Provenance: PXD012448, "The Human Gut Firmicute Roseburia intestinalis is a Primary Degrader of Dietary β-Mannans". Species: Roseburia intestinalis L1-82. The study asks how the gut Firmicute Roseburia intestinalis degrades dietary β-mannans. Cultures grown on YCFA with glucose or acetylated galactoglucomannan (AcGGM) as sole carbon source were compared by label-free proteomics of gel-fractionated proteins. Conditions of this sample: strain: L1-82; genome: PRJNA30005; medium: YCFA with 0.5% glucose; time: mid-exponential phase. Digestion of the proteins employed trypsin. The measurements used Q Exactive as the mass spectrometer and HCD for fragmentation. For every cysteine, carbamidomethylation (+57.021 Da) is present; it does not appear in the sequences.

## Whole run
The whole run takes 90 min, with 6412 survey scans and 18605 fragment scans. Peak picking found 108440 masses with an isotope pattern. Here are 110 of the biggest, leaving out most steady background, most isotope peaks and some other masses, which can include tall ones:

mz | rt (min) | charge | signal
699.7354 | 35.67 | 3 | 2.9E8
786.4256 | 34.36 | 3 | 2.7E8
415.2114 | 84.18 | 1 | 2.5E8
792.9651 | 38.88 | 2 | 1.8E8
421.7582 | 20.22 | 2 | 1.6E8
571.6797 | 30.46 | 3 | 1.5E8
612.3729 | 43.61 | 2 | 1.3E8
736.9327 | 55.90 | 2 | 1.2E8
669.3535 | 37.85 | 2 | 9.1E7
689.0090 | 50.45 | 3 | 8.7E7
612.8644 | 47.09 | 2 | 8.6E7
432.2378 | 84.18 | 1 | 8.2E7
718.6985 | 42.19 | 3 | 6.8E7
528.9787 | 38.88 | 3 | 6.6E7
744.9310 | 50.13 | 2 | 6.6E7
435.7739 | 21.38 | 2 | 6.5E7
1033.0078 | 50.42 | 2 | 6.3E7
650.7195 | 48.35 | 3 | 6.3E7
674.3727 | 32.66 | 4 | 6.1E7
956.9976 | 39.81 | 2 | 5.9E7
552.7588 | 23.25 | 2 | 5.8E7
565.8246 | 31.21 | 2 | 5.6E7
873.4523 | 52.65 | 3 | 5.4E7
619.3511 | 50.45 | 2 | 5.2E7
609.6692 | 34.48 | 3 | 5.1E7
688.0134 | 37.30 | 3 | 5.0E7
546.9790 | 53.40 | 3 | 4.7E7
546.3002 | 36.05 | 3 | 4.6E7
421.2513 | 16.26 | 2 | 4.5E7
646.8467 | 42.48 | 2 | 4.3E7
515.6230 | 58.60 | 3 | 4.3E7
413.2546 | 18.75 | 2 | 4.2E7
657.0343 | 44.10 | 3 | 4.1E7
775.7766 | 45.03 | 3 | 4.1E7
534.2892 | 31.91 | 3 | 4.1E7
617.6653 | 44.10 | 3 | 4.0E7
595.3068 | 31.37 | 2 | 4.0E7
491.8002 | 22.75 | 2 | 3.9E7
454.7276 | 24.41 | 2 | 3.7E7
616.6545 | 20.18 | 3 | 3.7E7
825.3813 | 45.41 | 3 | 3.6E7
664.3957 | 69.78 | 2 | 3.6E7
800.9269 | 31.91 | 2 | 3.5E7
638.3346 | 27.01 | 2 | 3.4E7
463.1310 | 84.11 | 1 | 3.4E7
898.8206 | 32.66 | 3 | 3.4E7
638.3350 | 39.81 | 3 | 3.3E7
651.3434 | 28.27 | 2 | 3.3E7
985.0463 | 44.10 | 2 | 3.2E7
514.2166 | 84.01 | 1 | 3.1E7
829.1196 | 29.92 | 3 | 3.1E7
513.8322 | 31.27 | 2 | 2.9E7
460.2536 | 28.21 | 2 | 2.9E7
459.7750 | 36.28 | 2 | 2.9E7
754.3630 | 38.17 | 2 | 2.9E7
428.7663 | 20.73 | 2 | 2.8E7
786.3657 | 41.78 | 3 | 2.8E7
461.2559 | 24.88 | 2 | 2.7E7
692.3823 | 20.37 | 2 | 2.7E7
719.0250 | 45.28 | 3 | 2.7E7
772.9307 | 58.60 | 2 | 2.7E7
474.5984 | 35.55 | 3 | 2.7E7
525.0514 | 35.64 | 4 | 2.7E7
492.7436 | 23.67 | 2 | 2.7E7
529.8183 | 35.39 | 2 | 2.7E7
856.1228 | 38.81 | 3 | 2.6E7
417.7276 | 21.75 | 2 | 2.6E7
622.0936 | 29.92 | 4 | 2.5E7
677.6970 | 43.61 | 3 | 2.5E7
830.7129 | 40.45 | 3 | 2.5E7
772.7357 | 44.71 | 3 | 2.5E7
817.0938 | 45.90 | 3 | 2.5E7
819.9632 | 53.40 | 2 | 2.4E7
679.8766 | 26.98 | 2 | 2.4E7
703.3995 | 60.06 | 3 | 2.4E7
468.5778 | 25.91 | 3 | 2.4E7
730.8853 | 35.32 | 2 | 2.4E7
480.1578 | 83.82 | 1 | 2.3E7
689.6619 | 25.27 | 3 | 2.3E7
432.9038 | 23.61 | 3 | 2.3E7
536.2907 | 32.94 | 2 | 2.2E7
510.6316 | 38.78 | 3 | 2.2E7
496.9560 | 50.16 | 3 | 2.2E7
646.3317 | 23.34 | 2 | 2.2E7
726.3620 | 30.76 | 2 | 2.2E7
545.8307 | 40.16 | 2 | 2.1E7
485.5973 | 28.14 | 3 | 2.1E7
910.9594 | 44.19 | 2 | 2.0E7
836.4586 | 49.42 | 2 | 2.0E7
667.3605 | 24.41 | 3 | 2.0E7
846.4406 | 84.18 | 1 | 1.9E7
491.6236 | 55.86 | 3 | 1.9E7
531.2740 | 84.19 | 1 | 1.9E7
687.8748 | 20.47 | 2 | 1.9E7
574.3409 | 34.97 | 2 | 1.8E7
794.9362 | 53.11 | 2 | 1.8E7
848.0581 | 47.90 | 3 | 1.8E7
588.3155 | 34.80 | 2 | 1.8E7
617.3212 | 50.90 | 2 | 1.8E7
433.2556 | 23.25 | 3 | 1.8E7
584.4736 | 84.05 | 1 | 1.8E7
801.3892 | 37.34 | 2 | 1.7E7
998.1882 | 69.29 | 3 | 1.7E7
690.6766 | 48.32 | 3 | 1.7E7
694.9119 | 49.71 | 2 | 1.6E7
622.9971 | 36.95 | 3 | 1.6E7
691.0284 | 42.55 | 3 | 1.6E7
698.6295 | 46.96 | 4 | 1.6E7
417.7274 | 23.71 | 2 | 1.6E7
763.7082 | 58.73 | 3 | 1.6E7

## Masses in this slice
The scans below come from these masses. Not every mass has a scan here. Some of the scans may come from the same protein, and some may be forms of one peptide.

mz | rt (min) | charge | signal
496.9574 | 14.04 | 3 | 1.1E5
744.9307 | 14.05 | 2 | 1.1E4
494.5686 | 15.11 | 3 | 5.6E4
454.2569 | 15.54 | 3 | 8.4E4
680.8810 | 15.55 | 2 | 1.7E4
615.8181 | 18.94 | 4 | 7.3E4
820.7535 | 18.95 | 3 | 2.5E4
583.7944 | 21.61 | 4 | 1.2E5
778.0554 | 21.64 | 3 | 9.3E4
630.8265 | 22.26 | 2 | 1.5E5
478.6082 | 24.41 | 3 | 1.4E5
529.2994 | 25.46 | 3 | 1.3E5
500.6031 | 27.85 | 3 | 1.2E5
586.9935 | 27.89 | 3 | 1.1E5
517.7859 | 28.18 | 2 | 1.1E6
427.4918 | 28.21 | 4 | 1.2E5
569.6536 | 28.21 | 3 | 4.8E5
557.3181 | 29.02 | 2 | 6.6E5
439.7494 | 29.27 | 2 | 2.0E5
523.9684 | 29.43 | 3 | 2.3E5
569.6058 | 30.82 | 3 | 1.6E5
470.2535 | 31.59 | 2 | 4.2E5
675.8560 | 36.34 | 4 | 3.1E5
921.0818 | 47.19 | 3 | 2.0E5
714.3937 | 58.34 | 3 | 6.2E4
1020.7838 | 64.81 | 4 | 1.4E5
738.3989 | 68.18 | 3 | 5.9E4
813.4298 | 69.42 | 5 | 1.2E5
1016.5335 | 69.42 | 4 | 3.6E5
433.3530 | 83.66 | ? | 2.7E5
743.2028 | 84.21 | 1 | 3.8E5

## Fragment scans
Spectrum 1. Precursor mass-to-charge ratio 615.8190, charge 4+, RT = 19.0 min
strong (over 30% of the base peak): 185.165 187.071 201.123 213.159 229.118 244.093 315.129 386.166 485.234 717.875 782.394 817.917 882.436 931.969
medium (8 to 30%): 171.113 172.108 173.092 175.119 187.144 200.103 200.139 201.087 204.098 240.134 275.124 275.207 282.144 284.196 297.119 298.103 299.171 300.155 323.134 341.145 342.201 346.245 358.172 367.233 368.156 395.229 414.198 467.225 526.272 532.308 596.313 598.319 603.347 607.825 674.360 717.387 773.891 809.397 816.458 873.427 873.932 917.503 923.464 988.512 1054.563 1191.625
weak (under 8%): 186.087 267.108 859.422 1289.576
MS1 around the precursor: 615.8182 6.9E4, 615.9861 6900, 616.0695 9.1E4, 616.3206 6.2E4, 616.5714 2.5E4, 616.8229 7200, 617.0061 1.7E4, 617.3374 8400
Explained peaks: 275.207 y(2) | 346.245 y(3) | 532.308 y(5) | 603.347 y(6) | 717.387 y(7) | 816.458 y(8) | 917.503 y(9) | 1054.563 y(10) | 1191.625 y(11) | 596.313 y(11)^2+ | 674.360 y(13)^2+ | 717.875 y(14)^2+ | 782.394 y(15)^2+ | 817.917 y(16)^2+ | 882.436 y(17)^2+ | 931.969 y(18)^2+ | 988.512 y(19)^2+ | 187.071 b(2) | 315.129 b(3) | 386.166 b(4) | 485.234 b(5) | 598.319 b(6) | 873.427 y(17)-H2O^2+ | 923.464 y(18)-NH3^2+ | 297.119 b(3)-H2O | 298.103 b(3)-NH3 | 368.156 b(4)-H2O | 467.225 b(5)-H2O | 809.397 b(8)-NH3 | 358.172 a(4) | 171.113 internal AV | 172.108 internal QA-CO | 173.092 internal EA-CO | 185.165 internal VI-CO | 186.087 internal NA | 200.103 internal QA | 200.139 internal AK | 201.087 internal EA | 201.123 internal TV | 213.159 internal VI | 229.118 internal VE | 244.093 internal DQ | 275.124 internal HH | 282.144 internal VEA-H2O | 284.196 internal AVI | 299.171 internal QAV | 300.155 internal VEA | 342.201 internal IVE | 414.198 internal DQAV | 873.932 y(17)-H2O^2+ M+1
Peptide call: ADQAVIVEAESGVHHTVNAGEAKK
Conf.: firm

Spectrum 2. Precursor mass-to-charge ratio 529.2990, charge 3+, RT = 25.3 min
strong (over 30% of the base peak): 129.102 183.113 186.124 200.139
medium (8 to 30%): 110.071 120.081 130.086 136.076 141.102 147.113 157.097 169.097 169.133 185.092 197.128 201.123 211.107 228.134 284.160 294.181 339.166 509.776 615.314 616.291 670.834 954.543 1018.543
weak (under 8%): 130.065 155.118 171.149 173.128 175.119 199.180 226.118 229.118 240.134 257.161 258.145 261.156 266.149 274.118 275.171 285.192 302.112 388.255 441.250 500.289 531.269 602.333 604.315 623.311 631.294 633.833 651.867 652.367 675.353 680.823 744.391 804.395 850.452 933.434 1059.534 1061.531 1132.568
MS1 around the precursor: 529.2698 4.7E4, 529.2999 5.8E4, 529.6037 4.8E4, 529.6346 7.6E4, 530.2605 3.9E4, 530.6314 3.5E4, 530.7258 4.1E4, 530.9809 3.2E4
Explained peaks: 147.113 y(1) | 275.171 y(2) | 388.255 y(3) | 850.452 y(7) | 1018.543 y(9) | 509.776 y(9)^2+ | 602.333 y(11)^2+ | 651.867 y(12)^2+ | 500.289 y(14)^3+ | 185.092 b(2) | 284.160 b(3) | 129.102 y(1)-H2O | 130.086 y(1)-NH3 | 257.161 y(2)-H2O | 258.145 y(2)-NH3 | 954.543 y(9)-CH4SO | 266.149 b(3)-H2O | 157.097 a(2) | 240.134 internal PAA | 285.192 internal VGK | 631.294 internal PAAMM[Oxidation]L | 652.367 y(12)^2+ M+1
Peptide call: SPVVGKPAAMM[Oxidation]LLQK
Conf.: tentative
Other contenders: SPVVGKPAAM[Oxidation]MLLQK (tentative)
The peaks do not settle the modification site.

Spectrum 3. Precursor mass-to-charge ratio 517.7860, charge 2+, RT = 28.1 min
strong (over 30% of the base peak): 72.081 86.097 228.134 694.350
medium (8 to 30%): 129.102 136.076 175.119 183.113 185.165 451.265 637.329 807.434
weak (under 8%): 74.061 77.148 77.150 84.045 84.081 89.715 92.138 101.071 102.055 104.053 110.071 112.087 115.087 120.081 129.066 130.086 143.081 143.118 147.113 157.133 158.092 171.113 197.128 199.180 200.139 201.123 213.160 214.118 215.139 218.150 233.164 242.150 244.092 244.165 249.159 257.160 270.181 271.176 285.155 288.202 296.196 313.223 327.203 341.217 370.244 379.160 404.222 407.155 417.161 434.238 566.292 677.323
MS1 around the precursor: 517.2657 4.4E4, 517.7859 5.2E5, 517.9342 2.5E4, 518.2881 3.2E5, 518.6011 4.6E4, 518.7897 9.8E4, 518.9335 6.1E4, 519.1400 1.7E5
Explained peaks: 175.119 y(1) | 288.202 y(2) | 451.265 y(3) | 566.292 y(4) | 637.329 y(5) | 694.350 y(6) | 807.434 y(7) | 404.222 y(7)^2+ | 129.066 b(2) | 228.134 b(3) | 341.217 b(4) | 158.092 y(1)-NH3 | 271.176 y(2)-NH3 | 434.238 y(3)-NH3 | 677.323 y(6)-NH3 | 101.071 a(2) | 200.139 a(3) | 313.223 a(4) | 143.118 internal IG-CO | 171.113 internal IG | 185.165 internal VI-CO | 213.160 internal VI | 242.150 internal IGA | 244.092 internal GAD | 270.181 internal GVI | 327.203 internal GVIG | 407.155 internal GADY | 72.081 imm(V) | 86.097 imm(L/I) | 112.087 imm(R-NH3) | 136.076 imm(Y)
Peptide call: AGVIGADYLR
Conf.: firm

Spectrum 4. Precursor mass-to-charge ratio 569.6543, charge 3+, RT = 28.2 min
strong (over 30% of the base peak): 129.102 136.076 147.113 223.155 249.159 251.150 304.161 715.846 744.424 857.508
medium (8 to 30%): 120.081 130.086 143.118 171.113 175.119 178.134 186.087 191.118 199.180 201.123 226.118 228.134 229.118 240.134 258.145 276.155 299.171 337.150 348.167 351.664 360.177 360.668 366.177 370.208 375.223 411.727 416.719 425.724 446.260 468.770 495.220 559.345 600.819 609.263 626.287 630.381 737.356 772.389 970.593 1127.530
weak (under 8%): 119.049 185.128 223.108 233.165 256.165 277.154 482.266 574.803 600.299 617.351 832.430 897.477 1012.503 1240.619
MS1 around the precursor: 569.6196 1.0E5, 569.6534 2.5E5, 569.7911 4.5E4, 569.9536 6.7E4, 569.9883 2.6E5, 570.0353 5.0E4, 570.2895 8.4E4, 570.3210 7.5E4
Explained peaks: 147.113 y(1) | 276.155 y(2) | 375.223 y(3) | 446.260 y(4) | 559.345 y(5) | 630.381 y(6) | 744.424 y(7) | 857.508 y(8) | 970.593 y(9) | 251.150 b(2) | 366.177 b(3) | 495.220 b(4) | 609.263 b(5) | 737.356 b(6) | 425.724 b(7)^2+ | 482.266 b(8)^2+ | 574.803 b(10)^2+ | 129.102 y(1)-H2O | 130.086 y(1)-NH3 | 258.145 y(2)-H2O | 348.167 b(3)-H2O | 360.177 b(6)-H2O^2+ | 360.668 b(6)-NH3^2+ | 832.430 b(7)-H2O | 416.719 b(7)-H2O^2+ | 223.155 a(2) | 143.118 internal AV-CO | 171.113 internal AV | 185.128 internal AL | 186.087 internal NA | 201.123 internal LD-CO | 228.134 internal IN | 229.118 internal LD | 256.165 internal ALA | 299.171 internal INA | 370.208 internal NALA
Peptide call: HLDENKIINALAVEK
Conf.: firm

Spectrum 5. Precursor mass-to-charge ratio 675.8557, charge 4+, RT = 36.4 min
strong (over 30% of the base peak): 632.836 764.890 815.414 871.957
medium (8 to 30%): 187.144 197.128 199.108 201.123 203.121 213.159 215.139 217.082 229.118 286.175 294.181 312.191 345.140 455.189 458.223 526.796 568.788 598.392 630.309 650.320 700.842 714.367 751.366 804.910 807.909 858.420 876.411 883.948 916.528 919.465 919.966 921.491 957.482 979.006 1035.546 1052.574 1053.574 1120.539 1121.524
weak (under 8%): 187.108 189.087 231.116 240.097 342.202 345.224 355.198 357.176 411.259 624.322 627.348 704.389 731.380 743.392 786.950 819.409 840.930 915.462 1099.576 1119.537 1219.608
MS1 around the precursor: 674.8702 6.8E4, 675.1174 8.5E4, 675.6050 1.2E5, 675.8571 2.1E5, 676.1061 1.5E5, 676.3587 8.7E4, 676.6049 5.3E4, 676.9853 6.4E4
Explained peaks: 1052.574 y(8) | 526.796 y(8)^2+ | 632.836 y(10)^2+ | 714.367 y(11)^2+ | 764.890 y(12)^2+ | 815.414 y(13)^2+ | 871.957 y(14)^2+ | 921.491 y(15)^2+ | 979.006 y(16)^2+ | 1035.546 y(17)^2+ | 1099.576 y(18)^2+ | 286.175 b(3) | 630.309 b(6) | 743.392 b(7) | 858.420 b(8) | 957.482 b(9) | 294.181 y(5)-NH3^2+ | 624.322 y(10)-NH3^2+ | 355.198 b(4)-H2O | 187.144 internal IT-CO | 189.087 internal TS | 197.128 internal IT-H2O | 201.123 internal LS | 213.159 internal VI | 215.139 internal IT | 217.082 internal SE | 229.118 internal ID | 345.140 internal SEQ | 357.176 internal QID | 458.223 internal LSEQ | 1053.574 y(8) M+1
Peptide call: TALSEQIDVITTYPDREYTSLRK at M+1
Conf.: firm

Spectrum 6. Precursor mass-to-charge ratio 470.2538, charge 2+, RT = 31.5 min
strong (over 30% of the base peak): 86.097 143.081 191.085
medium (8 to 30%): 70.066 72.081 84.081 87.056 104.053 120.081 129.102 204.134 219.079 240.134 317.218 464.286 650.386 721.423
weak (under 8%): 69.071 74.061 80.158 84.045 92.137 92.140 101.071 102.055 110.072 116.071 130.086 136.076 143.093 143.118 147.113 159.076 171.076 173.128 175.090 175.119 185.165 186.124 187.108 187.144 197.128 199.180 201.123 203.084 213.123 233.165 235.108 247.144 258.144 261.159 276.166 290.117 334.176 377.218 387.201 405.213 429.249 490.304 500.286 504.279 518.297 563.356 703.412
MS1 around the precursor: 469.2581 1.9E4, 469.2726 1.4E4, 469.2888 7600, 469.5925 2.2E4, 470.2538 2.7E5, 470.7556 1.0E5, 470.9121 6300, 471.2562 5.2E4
Explained peaks: 147.113 y(1) | 204.134 y(2) | 317.218 y(3) | 464.286 y(4) | 563.356 y(5) | 650.386 y(6) | 721.423 y(7) | 219.079 b(2) | 290.117 b(3) | 129.102 y(1)-H2O | 130.086 y(1)-NH3 | 186.124 y(2)-H2O | 187.108 y(2)-NH3 | 703.412 y(7)-H2O | 191.085 a(2) | 159.076 internal AS | 175.090 internal MA-CO | 203.084 internal MA | 233.165 internal FL-CO | 240.134 internal ASV-H2O | 247.144 internal VF | 258.144 internal ASV | 261.159 internal FL | 334.176 internal SVF | 405.213 internal ASVF | 72.081 imm(V) | 84.081 imm(K-NH3) | 86.097 imm(L/I) | 104.053 imm(M) | 120.081 imm(F)
Peptide call: SMASVFLGK
Conf.: firm

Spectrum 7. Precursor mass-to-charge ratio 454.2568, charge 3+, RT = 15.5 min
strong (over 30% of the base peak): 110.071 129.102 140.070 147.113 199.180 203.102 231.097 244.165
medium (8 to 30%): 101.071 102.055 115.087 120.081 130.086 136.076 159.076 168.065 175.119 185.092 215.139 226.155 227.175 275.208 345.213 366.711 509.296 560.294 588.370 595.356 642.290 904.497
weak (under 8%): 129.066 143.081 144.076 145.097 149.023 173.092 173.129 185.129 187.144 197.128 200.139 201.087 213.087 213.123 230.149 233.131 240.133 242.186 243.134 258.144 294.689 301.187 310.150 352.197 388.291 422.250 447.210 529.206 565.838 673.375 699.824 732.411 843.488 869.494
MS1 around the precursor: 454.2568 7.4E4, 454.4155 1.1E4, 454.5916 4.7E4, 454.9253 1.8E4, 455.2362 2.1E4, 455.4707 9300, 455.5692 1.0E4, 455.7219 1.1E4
Explained peaks: 147.113 y(1) | 244.165 y(2) | 345.213 y(3) | 595.356 y(5) | 732.411 y(6) | 366.711 y(6)^2+ | 904.497 y(8) | 509.296 y(9)^2+ | 565.838 y(10)^2+ | 231.097 b(2) | 129.102 y(1)-H2O | 130.086 y(1)-NH3 | 226.155 y(2)-H2O | 213.087 b(2)-H2O | 203.102 a(2) | 310.150 internal TAH | 352.197 internal HIT | 447.210 internal TAHH | 102.055 imm(E) | 110.071 imm(H)
Peptide call: TELLTAHHITPK
Conf.: firm

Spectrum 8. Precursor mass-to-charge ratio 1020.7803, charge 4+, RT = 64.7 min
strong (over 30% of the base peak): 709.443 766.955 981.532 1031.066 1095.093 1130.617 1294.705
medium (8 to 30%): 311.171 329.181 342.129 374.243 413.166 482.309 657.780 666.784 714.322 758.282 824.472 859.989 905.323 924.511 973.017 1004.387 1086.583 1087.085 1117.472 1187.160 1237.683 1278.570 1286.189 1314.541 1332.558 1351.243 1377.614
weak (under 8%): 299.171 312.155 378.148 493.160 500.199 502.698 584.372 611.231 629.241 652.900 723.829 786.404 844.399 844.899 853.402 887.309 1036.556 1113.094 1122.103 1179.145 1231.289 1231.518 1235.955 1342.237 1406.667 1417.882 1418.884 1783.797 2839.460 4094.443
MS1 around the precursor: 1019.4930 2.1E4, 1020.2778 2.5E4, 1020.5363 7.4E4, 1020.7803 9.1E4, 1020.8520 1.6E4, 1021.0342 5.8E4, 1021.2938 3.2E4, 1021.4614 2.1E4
Explained peaks: 482.309 y(4) | 584.372 y(10)^2+ | 652.900 y(11)^2+ | 1417.882 y(12) | 709.443 y(12)^2+ | 766.955 y(13)^2+ | 824.472 y(14)^2+ | 859.989 y(15)^2+ | 924.511 y(16)^2+ | 981.532 y(17)^2+ | 1031.066 y(18)^2+ | 1095.093 y(19)^2+ | 1130.617 y(20)^2+ | 1187.160 y(21)^2+ | 1237.683 y(22)^2+ | 1294.705 y(23)^2+ | 1351.243 y(24)^2+ | 374.243 b(3) | 786.404 b(7) | 1278.570 b(11) | 1377.614 b(12) | 973.017 y(17)-NH3^2+ | 1086.583 y(19)-NH3^2+ | 1122.103 y(20)-NH3^2+ | 1286.189 y(23)-NH3^2+ | 1342.237 y(24)-H2O^2+ | 299.171 internal AQV | 311.171 internal LNT-H2O | 329.181 internal LNT | 342.129 internal PED | 413.166 internal PEDA | 493.160 internal SEEM[Oxidation] | 500.199 internal PEDAS | 629.241 internal PEDASE | 1087.085 y(19)-NH3^2+ M+1 | 1418.884 y(12) M+1
Peptide call: FLLPEDASEEM[Oxidation]VLNTIAQVNEADDIHGVLLFRPLPR at M+2
Conf.: firm

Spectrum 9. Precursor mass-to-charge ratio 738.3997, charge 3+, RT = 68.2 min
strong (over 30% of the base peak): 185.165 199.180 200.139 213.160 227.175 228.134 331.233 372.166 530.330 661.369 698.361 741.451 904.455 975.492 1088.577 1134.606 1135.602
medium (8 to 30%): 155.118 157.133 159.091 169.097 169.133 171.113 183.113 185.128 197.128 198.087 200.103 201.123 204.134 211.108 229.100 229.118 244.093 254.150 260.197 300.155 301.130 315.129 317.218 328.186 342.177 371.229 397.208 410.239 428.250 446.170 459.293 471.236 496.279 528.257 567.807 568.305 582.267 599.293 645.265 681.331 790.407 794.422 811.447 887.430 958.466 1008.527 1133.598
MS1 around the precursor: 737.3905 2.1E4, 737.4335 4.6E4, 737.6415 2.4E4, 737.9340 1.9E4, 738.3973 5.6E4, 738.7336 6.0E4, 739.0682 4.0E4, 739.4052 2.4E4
Explained peaks: 260.197 y(2) | 331.233 y(3) | 459.293 y(4) | 530.330 y(5) | 661.369 y(6) | 790.407 y(7) | 904.455 y(8) | 975.492 y(9) | 1088.577 y(10) | 228.134 b(2) | 342.177 b(3) | 528.257 b(4) | 599.293 b(5) | 698.361 b(6) | 811.447 b(7) | 887.430 y(8)-NH3 | 958.466 y(9)-NH3 | 211.108 b(2)-NH3 | 582.267 b(5)-NH3 | 681.331 b(6)-NH3 | 794.422 b(7)-NH3 | 1008.527 b(10)-H2O | 200.139 a(2) | 157.133 internal IA-CO | 171.113 internal AV | 185.128 internal IA | 185.165 internal VL-CO | 200.103 internal AQ | 213.160 internal VL | 244.093 internal NE | 301.130 internal NW | 315.129 internal ANE | 371.229 internal VLGT | 372.166 internal NWA | 446.170 internal ANEM | 471.236 internal NWAV | 159.091 imm(W)
Peptide call: NLNWAVLGTGVIANEMAQALK
Conf.: firm

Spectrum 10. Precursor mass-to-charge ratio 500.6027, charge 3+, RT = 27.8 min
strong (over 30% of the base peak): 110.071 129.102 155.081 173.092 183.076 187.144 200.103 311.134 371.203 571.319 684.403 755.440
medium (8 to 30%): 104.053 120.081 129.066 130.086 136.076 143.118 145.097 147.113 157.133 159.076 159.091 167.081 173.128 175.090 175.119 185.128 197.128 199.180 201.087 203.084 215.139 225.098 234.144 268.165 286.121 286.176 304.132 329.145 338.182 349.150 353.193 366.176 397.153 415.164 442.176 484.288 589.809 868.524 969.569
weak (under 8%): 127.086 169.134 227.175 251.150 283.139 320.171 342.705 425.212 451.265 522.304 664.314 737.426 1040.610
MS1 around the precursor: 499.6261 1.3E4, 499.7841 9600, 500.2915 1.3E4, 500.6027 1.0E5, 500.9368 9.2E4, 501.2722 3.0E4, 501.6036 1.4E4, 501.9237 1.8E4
Explained peaks: 147.113 y(1) | 234.144 y(2) | 371.203 y(3) | 484.288 y(4) | 571.319 y(5) | 684.403 y(6) | 342.705 y(6)^2+ | 755.440 y(7) | 868.524 y(8) | 969.569 y(9) | 1040.610 y(10) | 201.087 b(2) | 329.145 b(3) | 129.102 y(1)-H2O | 130.086 y(1)-NH3 | 353.193 y(3)-H2O | 737.426 y(7)-H2O | 183.076 b(2)-H2O | 311.134 b(3)-H2O | 442.176 b(4)-H2O | 173.092 a(2) | 157.133 internal LA-CO | 175.090 internal MA-CO | 185.128 internal LA | 187.144 internal TL-CO | 197.128 internal TL-H2O | 200.103 internal AQ | 203.084 internal MA | 215.139 internal TL | 225.098 internal HS | 251.150 internal LH | 268.165 internal ATL-H2O | 286.121 internal MAT-H2O | 286.176 internal ATL | 304.132 internal MAT | 320.171 internal SLH-H2O | 338.182 internal SLH | 425.212 internal SLHS | 451.265 internal LSLH | 104.053 imm(M) | 110.071 imm(H)
Peptide call: EAQMATLALSLHSK
Conf.: firm

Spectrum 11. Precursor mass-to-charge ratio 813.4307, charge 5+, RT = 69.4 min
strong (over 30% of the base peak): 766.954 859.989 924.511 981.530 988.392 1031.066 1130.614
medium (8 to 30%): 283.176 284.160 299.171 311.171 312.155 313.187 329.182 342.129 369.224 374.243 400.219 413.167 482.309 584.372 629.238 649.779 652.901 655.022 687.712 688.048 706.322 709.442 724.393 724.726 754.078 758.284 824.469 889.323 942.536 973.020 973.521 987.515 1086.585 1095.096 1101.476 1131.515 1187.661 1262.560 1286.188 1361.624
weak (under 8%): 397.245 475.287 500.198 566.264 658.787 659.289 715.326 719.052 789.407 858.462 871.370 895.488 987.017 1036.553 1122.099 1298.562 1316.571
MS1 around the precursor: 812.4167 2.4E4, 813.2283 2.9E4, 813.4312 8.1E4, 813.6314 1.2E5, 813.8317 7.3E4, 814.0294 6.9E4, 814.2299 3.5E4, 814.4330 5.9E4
Explained peaks: 482.309 y(4) | 584.372 y(10)^2+ | 652.901 y(11)^2+ | 709.442 y(12)^2+ | 766.954 y(13)^2+ | 824.469 y(14)^2+ | 859.989 y(15)^2+ | 924.511 y(16)^2+ | 981.530 y(17)^2+ | 1031.066 y(18)^2+ | 687.712 y(18)^3+ | 1095.096 y(19)^2+ | 1130.614 y(20)^2+ | 754.078 y(20)^3+ | 374.243 b(3) | 1131.515 b(10) | 1262.560 b(11) | 1361.624 b(12) | 973.020 y(17)-NH3^2+ | 1086.585 y(19)-NH3^2+ | 1122.099 y(20)-NH3^2+ | 1286.188 y(23)-NH3^2+ | 299.171 internal AQV | 311.171 internal LNT-H2O | 313.187 internal IAQ | 329.182 internal LNT | 342.129 internal PED | 400.219 internal NTIA | 413.167 internal PEDA | 500.198 internal PEDAS | 629.238 internal PEDASE | 688.048 y(18)^3+ M+1 | 973.521 y(17)-NH3^2+ M+1
Peptide call: FLLPEDASEEMVLNTIAQVNEADDIHGVLLFRPLPR at M+1
Conf.: good
Other contenders: FLLPEDASEEMVLN[Deamidated]TIAQVNEADDIHGVLLFRPLPR (speculative)
The extra dalton could be deamidation or an isotope peak.

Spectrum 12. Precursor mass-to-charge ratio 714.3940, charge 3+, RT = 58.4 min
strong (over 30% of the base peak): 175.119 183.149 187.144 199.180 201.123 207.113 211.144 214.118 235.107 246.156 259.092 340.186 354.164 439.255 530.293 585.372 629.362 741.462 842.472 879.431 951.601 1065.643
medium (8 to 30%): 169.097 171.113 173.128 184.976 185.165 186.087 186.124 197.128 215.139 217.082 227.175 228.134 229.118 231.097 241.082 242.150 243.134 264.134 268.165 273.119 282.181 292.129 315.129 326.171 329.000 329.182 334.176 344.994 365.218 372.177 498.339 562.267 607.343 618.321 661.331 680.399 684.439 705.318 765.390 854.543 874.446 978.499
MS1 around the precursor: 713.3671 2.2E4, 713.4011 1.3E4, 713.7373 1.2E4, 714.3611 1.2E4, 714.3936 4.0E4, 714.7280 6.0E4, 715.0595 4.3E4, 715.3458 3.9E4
Explained peaks: 175.119 y(1) | 498.339 y(4) | 585.372 y(5) | 684.439 y(6) | 741.462 y(7) | 854.543 y(8) | 951.601 y(9) | 1065.643 y(10) | 259.092 b(2) | 372.177 b(3) | 241.082 b(2)-H2O | 354.164 b(3)-H2O | 231.097 a(2) | 268.165 internal PLG | 273.119 internal SAN | 334.176 internal VSF
Peptide call: EEIVSFSANVNPLGVSPLLR
Conf.: firm

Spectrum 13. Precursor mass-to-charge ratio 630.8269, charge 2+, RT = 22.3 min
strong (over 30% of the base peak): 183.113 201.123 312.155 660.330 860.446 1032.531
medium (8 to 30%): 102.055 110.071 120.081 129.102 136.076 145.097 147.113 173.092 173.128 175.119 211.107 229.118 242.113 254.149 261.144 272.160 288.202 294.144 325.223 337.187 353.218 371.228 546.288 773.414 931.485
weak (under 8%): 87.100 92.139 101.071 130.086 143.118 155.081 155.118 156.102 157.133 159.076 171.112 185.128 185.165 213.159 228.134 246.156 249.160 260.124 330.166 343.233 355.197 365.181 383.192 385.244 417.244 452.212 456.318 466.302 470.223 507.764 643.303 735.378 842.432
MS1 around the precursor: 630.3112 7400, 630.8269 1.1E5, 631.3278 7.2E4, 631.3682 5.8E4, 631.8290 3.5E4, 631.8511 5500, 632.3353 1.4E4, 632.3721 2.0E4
Explained peaks: 175.119 y(1) | 288.202 y(2) | 417.244 y(3) | 546.288 y(4) | 660.330 y(5) | 773.414 y(6) | 860.446 y(7) | 931.485 y(8) | 1032.531 y(9) | 229.118 b(2) | 330.166 b(3) | 643.303 y(5)-NH3 | 842.432 y(7)-H2O | 507.764 y(9)-H2O^2+ | 211.107 b(2)-H2O | 312.155 b(3)-H2O | 383.192 b(4)-H2O | 470.223 b(5)-H2O | 102.055 a(1) | 201.123 a(2) | 145.097 internal TA-CO | 155.081 internal TA-H2O | 159.076 internal AS | 173.092 internal TA | 228.134 internal LN | 242.113 internal TAS-H2O | 254.149 internal VTA-H2O | 260.124 internal TAS | 272.160 internal VTA
Peptide call: EVTASLNEEIR
Conf.: firm

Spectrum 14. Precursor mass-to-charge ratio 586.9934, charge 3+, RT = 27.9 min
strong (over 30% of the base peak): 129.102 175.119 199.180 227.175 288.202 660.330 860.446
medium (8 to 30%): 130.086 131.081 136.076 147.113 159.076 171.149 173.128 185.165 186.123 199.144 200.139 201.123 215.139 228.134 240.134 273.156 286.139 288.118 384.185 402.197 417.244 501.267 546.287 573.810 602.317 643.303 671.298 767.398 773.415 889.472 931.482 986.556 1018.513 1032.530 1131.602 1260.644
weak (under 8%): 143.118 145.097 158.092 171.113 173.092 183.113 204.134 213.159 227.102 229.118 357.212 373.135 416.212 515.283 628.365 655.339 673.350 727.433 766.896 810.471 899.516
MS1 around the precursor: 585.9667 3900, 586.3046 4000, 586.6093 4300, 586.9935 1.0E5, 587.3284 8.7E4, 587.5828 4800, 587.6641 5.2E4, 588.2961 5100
Against scan 13, the neutral mass is about 498.32 Da heavier. The peaks in common include that scan's y(2), y(3), y(4), y(5), y(6), y(7), y(8) and y(9). Moved by the same mass: scan 13's b(2) to 727.433 (b(7) here).
Explained peaks: 175.119 y(1) | 288.202 y(2) | 417.244 y(3) | 546.287 y(4) | 660.330 y(5) | 773.415 y(6) | 860.446 y(7) | 931.482 y(8) | 1032.530 y(9) | 1131.602 y(10) | 1260.644 y(11) | 766.896 y(14)^2+ | 227.175 b(2) | 628.365 b(6) | 727.433 b(7) | 899.516 b(9) | 986.556 b(10) | 158.092 y(1)-NH3 | 643.303 y(5)-NH3 | 810.471 b(8)-H2O | 199.180 a(2) | 131.081 internal AS-CO | 145.097 internal TA-CO | 159.076 internal AS | 173.092 internal TA | 173.128 internal LS-CO | 183.113 internal LS-H2O | 186.123 internal GK | 200.139 internal LN-CO | 201.123 internal LS | 228.134 internal LN | 229.118 internal EV | 273.156 internal SGK | 357.212 internal KEV | 373.135 internal NEE | 402.197 internal SGKE
Peptide call: LLSGKEVTASLNEEIR
Conf.: firm

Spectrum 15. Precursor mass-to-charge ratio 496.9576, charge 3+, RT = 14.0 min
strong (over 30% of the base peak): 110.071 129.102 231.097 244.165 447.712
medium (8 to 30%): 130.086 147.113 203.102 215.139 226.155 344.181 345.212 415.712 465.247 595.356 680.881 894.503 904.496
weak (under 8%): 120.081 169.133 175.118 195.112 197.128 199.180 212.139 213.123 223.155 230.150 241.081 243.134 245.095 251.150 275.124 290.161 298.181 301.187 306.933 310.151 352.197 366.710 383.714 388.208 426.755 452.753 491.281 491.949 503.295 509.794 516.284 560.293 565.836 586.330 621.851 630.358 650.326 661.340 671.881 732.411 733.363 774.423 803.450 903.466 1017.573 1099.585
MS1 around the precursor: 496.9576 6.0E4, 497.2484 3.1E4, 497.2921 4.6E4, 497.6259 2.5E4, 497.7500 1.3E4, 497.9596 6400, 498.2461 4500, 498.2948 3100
Compared with scan 7, this peptide measures about 128.10 Da heavier. Shared peaks include that scan's y(1), y(2), y(3), y(5), y(6), y(6)^2+, y(8) and y(10)^2+.
Explained peaks: 147.113 y(1) | 244.165 y(2) | 345.212 y(3) | 595.356 y(5) | 298.181 y(5)^2+ | 732.411 y(6) | 366.710 y(6)^2+ | 803.450 y(7) | 904.496 y(8) | 452.753 y(8)^2+ | 1017.573 y(9) | 565.836 y(10)^2+ | 630.358 y(11)^2+ | 680.881 y(12)^2+ | 230.150 b(2) | 894.503 b(8) | 516.284 b(9)^2+ | 671.881 b(12)^2+ | 129.102 y(1)-H2O | 130.086 y(1)-NH3 | 226.155 y(2)-H2O | 212.139 b(2)-H2O | 213.123 b(2)-NH3 | 491.281 p-NH3^3+ | 197.128 internal LT-H2O | 203.102 internal TE-CO | 215.139 internal LT | 223.155 internal HI-CO | 231.097 internal TE | 243.134 internal EL | 251.150 internal HI | 275.124 internal HH | 310.151 internal TAH | 344.181 internal TEL | 352.197 internal HIT | 388.208 internal HHI | 110.071 imm(H)
Peptide call: KTELLTAHHITPK
Conf.: firm

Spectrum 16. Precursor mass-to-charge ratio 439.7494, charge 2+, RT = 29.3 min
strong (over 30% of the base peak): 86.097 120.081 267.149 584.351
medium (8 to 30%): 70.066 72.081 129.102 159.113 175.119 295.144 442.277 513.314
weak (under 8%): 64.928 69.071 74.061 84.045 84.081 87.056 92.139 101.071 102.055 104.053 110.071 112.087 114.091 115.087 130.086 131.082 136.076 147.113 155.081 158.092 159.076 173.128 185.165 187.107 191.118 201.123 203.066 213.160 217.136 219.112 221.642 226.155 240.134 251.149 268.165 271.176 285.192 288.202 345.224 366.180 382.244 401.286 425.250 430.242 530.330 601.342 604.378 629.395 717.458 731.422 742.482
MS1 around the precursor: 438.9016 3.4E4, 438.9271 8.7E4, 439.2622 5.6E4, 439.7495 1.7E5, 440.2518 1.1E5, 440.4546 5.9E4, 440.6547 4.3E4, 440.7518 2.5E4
Explained peaks: 175.119 y(1) | 288.202 y(2) | 345.224 y(3) | 442.277 y(4) | 221.642 y(4)^2+ | 513.314 y(5) | 584.351 y(6) | 731.422 y(7) | 295.144 b(2) | 366.180 b(3) | 158.092 y(1)-NH3 | 271.176 y(2)-NH3 | 425.250 y(4)-NH3 | 267.149 a(2) | 155.081 internal PG | 191.118 internal FA-CO | 219.112 internal FA | 240.134 internal AAP | 268.165 internal PGL | 70.066 imm(P) | 86.097 imm(L/I) | 112.087 imm(R-NH3) | 120.081 imm(F)
Peptide call: FFAAPGLR
Conf.: firm
Likely also present: LSDEKLVEIIR (3+), giving 201.123 b(2) | 401.286 y(3) | 530.330 y(4) | 629.395 y(5) | 742.482 y(6)

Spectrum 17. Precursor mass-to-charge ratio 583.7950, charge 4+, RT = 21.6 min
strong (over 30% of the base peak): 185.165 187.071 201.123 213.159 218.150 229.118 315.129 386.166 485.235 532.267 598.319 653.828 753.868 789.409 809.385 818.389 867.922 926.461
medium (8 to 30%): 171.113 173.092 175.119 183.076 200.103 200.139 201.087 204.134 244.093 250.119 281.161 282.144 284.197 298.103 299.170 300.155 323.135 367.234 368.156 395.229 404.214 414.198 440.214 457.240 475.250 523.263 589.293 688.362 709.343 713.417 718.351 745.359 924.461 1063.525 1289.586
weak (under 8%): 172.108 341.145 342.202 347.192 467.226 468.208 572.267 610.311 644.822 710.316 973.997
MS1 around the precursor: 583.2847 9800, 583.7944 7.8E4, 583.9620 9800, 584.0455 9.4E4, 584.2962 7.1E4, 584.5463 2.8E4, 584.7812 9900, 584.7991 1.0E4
Relative to scan 1, this peptide measures about 128.10 Da lighter. The peaks in common include scan 1's b(2), b(3), b(4), b(5) and b(6). Shifted by that mass: scan 1's y(3) to 218.150 (y(2) here), y(5) to 404.214 (y(4) here), y(6) to 475.250 (y(5) here), y(7) to 589.293 (y(6) here), y(8) to 688.362 (y(7) here).
Explained peaks: 218.150 y(2) | 347.192 y(3) | 404.214 y(4) | 475.250 y(5) | 589.293 y(6) | 688.362 y(7) | 789.409 y(8) | 926.461 y(9) | 1063.525 y(10) | 532.267 y(10)^2+ | 610.311 y(12)^2+ | 653.828 y(13)^2+ | 718.351 y(14)^2+ | 753.868 y(15)^2+ | 818.389 y(16)^2+ | 867.922 y(17)^2+ | 924.461 y(18)^2+ | 973.997 y(19)^2+ | 187.071 b(2) | 315.129 b(3) | 386.166 b(4) | 485.235 b(5) | 598.319 b(6) | 200.139 y(2)-H2O | 201.123 y(2)-NH3 | 457.240 y(5)-H2O | 572.267 y(6)-NH3 | 523.263 y(10)-H2O^2+ | 644.822 y(13)-H2O^2+ | 709.343 y(14)-H2O^2+ | 745.359 y(15)-NH3^2+ | 809.385 y(16)-H2O^2+ | 298.103 b(3)-NH3 | 368.156 b(4)-H2O | 467.226 b(5)-H2O | 468.208 b(5)-NH3 | 171.113 internal AV | 172.108 internal QA-CO | 173.092 internal EA-CO | 183.076 internal EA-H2O | 185.165 internal VI-CO | 200.103 internal QA | 201.087 internal EA | 213.159 internal VI | 229.118 internal VE | 244.093 internal DQ | 282.144 internal VEA-H2O | 284.197 internal AVI | 299.170 internal QAV | 300.155 internal VEA | 342.202 internal IVE | 414.198 internal DQAV
Peptide call: ADQAVIVEAESGVHHTVNAGEAK
Conf.: firm

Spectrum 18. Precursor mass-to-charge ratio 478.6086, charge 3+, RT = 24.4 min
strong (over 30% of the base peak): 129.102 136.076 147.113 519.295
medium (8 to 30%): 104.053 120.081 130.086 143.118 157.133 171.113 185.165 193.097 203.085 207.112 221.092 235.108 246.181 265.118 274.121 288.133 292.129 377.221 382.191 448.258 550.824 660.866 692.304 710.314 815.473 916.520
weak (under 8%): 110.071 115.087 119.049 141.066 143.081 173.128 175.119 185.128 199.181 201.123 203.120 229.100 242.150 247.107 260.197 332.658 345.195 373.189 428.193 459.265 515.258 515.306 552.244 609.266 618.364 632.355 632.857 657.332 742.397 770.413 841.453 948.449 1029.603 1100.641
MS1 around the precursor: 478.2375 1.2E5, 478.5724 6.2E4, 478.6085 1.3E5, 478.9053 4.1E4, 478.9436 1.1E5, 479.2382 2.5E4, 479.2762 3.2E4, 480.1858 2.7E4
Explained peaks: 147.113 y(1) | 260.197 y(2) | 815.473 y(7) | 916.520 y(8) | 1029.603 y(9) | 515.306 y(9)^2+ | 1100.641 y(10) | 550.824 y(10)^2+ | 632.355 y(11)^2+ | 660.866 y(12)^2+ | 171.113 b(2) | 129.102 y(1)-H2O | 130.086 y(1)-NH3 | 143.118 a(2) | 292.129 internal GYA | 136.076 imm(Y) | 632.857 y(11)^2+ M+1
Peptide call: LGYAITGNRDLIK
Conf.: firm

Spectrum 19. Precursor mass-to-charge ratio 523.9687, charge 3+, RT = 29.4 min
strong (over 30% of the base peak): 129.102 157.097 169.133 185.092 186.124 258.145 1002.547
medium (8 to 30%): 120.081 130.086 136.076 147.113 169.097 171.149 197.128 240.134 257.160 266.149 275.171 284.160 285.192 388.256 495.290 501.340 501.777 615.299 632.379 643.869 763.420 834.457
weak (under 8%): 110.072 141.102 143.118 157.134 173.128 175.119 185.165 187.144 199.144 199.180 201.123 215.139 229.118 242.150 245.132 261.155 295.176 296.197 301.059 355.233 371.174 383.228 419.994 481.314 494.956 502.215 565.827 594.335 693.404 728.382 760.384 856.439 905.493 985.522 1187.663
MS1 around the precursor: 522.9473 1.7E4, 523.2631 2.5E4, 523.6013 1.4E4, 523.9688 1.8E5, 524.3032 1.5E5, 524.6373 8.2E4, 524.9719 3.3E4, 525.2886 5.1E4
Explained peaks: 147.113 y(1) | 275.171 y(2) | 388.256 y(3) | 501.340 y(4) | 632.379 y(5) | 763.420 y(6) | 834.457 y(7) | 905.493 y(8) | 1002.547 y(9) | 501.777 y(9)^2+ | 565.827 y(10)^2+ | 1187.663 y(11) | 594.335 y(11)^2+ | 643.869 y(12)^2+ | 693.404 y(13)^2+ | 494.956 y(14)^3+ | 185.092 b(2) | 284.160 b(3) | 383.228 b(4) | 129.102 y(1)-H2O | 130.086 y(1)-NH3 | 257.160 y(2)-H2O | 258.145 y(2)-NH3 | 985.522 y(9)-NH3 | 266.149 b(3)-H2O | 157.097 a(2) | 355.233 a(4) | 141.102 internal PA-CO | 169.097 internal PA | 169.133 internal PV-CO | 171.149 internal VV-CO | 186.124 internal GK | 197.128 internal PV | 199.144 internal VV | 240.134 internal PAA | 242.150 internal LQ | 245.132 internal ML | 285.192 internal VGK | 296.197 internal PVV | 371.174 internal PAAM | 481.314 internal PVVGK | 502.215 internal PAAMM | 615.299 internal PAAMML
Peptide call: SPVVGKPAAMMLLQK
Conf.: firm

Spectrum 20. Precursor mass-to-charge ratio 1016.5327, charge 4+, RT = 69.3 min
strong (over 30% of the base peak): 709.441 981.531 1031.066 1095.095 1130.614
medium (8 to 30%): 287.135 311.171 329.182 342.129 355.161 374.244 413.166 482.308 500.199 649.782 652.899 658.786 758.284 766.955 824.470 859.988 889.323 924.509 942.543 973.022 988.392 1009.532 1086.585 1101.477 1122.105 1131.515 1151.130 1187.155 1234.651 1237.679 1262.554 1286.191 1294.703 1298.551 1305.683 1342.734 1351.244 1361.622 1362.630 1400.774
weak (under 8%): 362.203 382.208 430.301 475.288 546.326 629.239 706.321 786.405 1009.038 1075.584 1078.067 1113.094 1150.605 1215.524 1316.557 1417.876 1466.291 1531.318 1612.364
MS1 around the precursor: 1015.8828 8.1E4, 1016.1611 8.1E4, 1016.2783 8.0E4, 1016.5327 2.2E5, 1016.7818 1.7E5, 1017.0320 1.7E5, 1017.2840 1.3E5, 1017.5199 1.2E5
Explained peaks: 482.308 y(4) | 652.899 y(11)^2+ | 1417.876 y(12) | 709.441 y(12)^2+ | 766.955 y(13)^2+ | 824.470 y(14)^2+ | 859.988 y(15)^2+ | 924.509 y(16)^2+ | 981.531 y(17)^2+ | 1031.066 y(18)^2+ | 1095.095 y(19)^2+ | 1130.614 y(20)^2+ | 1187.155 y(21)^2+ | 1237.679 y(22)^2+ | 1294.703 y(23)^2+ | 1351.244 y(24)^2+ | 1400.774 y(25)^2+ | 1466.291 y(26)^2+ | 1305.683 y(35)^3+ | 374.244 b(3) | 786.405 b(7) | 1131.515 b(10) | 1262.554 b(11) | 1361.622 b(12) | 973.022 y(17)-NH3^2+ | 1086.585 y(19)-NH3^2+ | 1122.105 y(20)-NH3^2+ | 1286.191 y(23)-NH3^2+ | 1342.734 y(24)-NH3^2+ | 311.171 internal LNT-H2O | 329.182 internal LNT | 342.129 internal PED | 413.166 internal PEDA | 500.199 internal PEDAS | 629.239 internal PEDASE | 1362.630 b(12) M+1
Peptide call: FLLPEDASEEMVLNTIAQVNEADDIHGVLLFRPLPR at M+1
Conf.: firm

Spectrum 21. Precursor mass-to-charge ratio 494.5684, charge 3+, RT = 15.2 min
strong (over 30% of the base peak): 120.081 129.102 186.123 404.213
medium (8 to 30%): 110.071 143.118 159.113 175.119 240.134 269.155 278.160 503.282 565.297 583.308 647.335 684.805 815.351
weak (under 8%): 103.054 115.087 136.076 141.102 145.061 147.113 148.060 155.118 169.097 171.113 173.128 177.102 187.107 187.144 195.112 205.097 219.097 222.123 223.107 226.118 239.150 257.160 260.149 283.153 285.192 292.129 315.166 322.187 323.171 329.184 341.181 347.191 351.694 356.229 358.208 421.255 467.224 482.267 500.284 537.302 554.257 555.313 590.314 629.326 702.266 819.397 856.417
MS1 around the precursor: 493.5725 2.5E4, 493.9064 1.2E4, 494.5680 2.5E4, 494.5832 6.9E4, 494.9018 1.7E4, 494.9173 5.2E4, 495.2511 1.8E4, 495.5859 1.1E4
Explained peaks: 175.119 y(1) | 467.224 y(3) | 554.257 y(4) | 684.805 y(11)^2+ | 171.113 b(2) | 815.351 b(7) | 143.118 a(2) | 136.076 imm(Y)
Peptide call: IGEREDDISYER
Conf.: good

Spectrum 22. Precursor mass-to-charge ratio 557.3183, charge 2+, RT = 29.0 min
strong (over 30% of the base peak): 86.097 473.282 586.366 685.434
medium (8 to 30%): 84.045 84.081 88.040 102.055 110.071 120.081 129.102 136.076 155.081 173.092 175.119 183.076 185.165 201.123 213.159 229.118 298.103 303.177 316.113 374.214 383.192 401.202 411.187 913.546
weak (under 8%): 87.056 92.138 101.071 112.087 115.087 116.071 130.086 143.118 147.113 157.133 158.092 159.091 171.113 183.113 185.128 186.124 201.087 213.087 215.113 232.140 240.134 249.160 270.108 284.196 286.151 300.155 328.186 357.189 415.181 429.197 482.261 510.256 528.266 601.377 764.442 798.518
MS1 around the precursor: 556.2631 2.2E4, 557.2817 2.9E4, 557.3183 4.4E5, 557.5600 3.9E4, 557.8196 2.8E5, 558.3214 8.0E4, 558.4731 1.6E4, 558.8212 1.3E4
Explained peaks: 175.119 y(1) | 232.140 y(2) | 303.177 y(3) | 374.214 y(4) | 473.282 y(5) | 586.366 y(6) | 685.434 y(7) | 798.518 y(8) | 913.546 y(9) | 201.087 b(2) | 316.113 b(3) | 429.197 b(4) | 528.266 b(5) | 158.092 y(1)-NH3 | 215.113 y(2)-NH3 | 286.151 y(3)-NH3 | 357.189 y(4)-NH3 | 183.076 b(2)-H2O | 298.103 b(3)-H2O | 411.187 b(4)-H2O | 510.256 b(5)-H2O | 102.055 a(1) | 173.092 a(2) | 401.202 a(4) | 143.118 internal VA-CO | 171.113 internal VA | 185.165 internal IV-CO | 201.123 internal DI-CO | 213.159 internal IV | 229.118 internal DI | 284.196 internal IVA | 300.155 internal ADI | 328.186 internal DIV | 84.045 imm(E-H2O) | 86.097 imm(L/I) | 88.040 imm(D) | 112.087 imm(R-NH3)
Peptide call: EADIVIVAAGR
Conf.: firm

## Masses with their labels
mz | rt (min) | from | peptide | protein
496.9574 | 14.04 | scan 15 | KTELLTAHHITPK | folD
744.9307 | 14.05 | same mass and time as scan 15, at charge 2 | KTELLTAHHITPK | folD
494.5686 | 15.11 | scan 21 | IGEREDDISYER | folD
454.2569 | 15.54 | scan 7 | TELLTAHHITPK | folD
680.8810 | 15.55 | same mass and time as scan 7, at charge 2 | TELLTAHHITPK | folD
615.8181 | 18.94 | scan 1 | ADQAVIVEAESGVHHTVNAGEAKK | afr
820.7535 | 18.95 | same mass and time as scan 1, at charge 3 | ADQAVIVEAESGVHHTVNAGEAKK | afr
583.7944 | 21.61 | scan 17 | ADQAVIVEAESGVHHTVNAGEAK | afr
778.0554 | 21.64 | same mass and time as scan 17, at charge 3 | ADQAVIVEAESGVHHTVNAGEAK | afr
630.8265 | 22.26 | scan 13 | EVTASLNEEIR | folD
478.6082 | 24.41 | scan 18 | LGYAITGNRDLIK | Aminotransferase (C7GCU0)
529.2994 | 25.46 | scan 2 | SPVVGKPAAMM[Oxidation]LLQK (site uncertain) | folD
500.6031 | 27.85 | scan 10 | EAQMATLALSLHSK | afr
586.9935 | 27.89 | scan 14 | LLSGKEVTASLNEEIR | folD
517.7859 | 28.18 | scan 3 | AGVIGADYLR | folD
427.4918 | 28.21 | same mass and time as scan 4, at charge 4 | HLDENKIINALAVEK | folD
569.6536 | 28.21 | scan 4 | HLDENKIINALAVEK | folD
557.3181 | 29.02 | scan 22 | EADIVIVAAGR | folD
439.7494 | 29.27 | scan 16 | FFAAPGLR | Aminotransferase (C7GCU0)
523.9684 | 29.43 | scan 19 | SPVVGKPAAMMLLQK | folD
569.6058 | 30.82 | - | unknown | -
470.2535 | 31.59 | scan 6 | SMASVFLGK | folD
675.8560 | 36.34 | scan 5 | TALSEQIDVITTYPDREYTSLRK at M+1 | Aminotransferase (C7GCU0)
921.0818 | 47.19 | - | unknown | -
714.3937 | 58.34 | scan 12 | EEIVSFSANVNPLGVSPLLR | Aminotransferase (C7GCU0)
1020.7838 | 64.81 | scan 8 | FLLPEDASEEM[Oxidation]VLNTIAQVNEADDIHGVLLFRPLPR at M+2 | folD
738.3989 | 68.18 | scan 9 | NLNWAVLGTGVIANEMAQALK | afr
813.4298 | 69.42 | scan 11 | FLLPEDASEEMVLNTIAQVNEADDIHGVLLFRPLPR at M+1 | folD
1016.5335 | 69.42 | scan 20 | FLLPEDASEEMVLNTIAQVNEADDIHGVLLFRPLPR at M+1 | folD
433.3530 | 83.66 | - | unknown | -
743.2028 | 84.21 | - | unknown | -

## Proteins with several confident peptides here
- Scans 1, 9, 10 and 17: 4 peptides of 1,5-anhydro-D-fructose reductase (afr, C7GCI5). These scans cover residues 4-24, 245-258 and 280-303 of its 353 residues.
- Scans 2, 3, 4, 6, 7, 8, 11, 13, 14, 15, 19, 20, 21 and 22: 11 peptides of Bifunctional protein FolD (folD, C7G6F4). These scans cover residues 8-23, 25-37, 43-54, 70-120, 129-137, 171-185 and 205-225 of its 291 residues.
- Scans 5, 12, 16 and 18: 4 peptides of Aminotransferase (cobD_2, C7GCU0). These scans cover residues 25-67 and 221-241 of its 362 residues.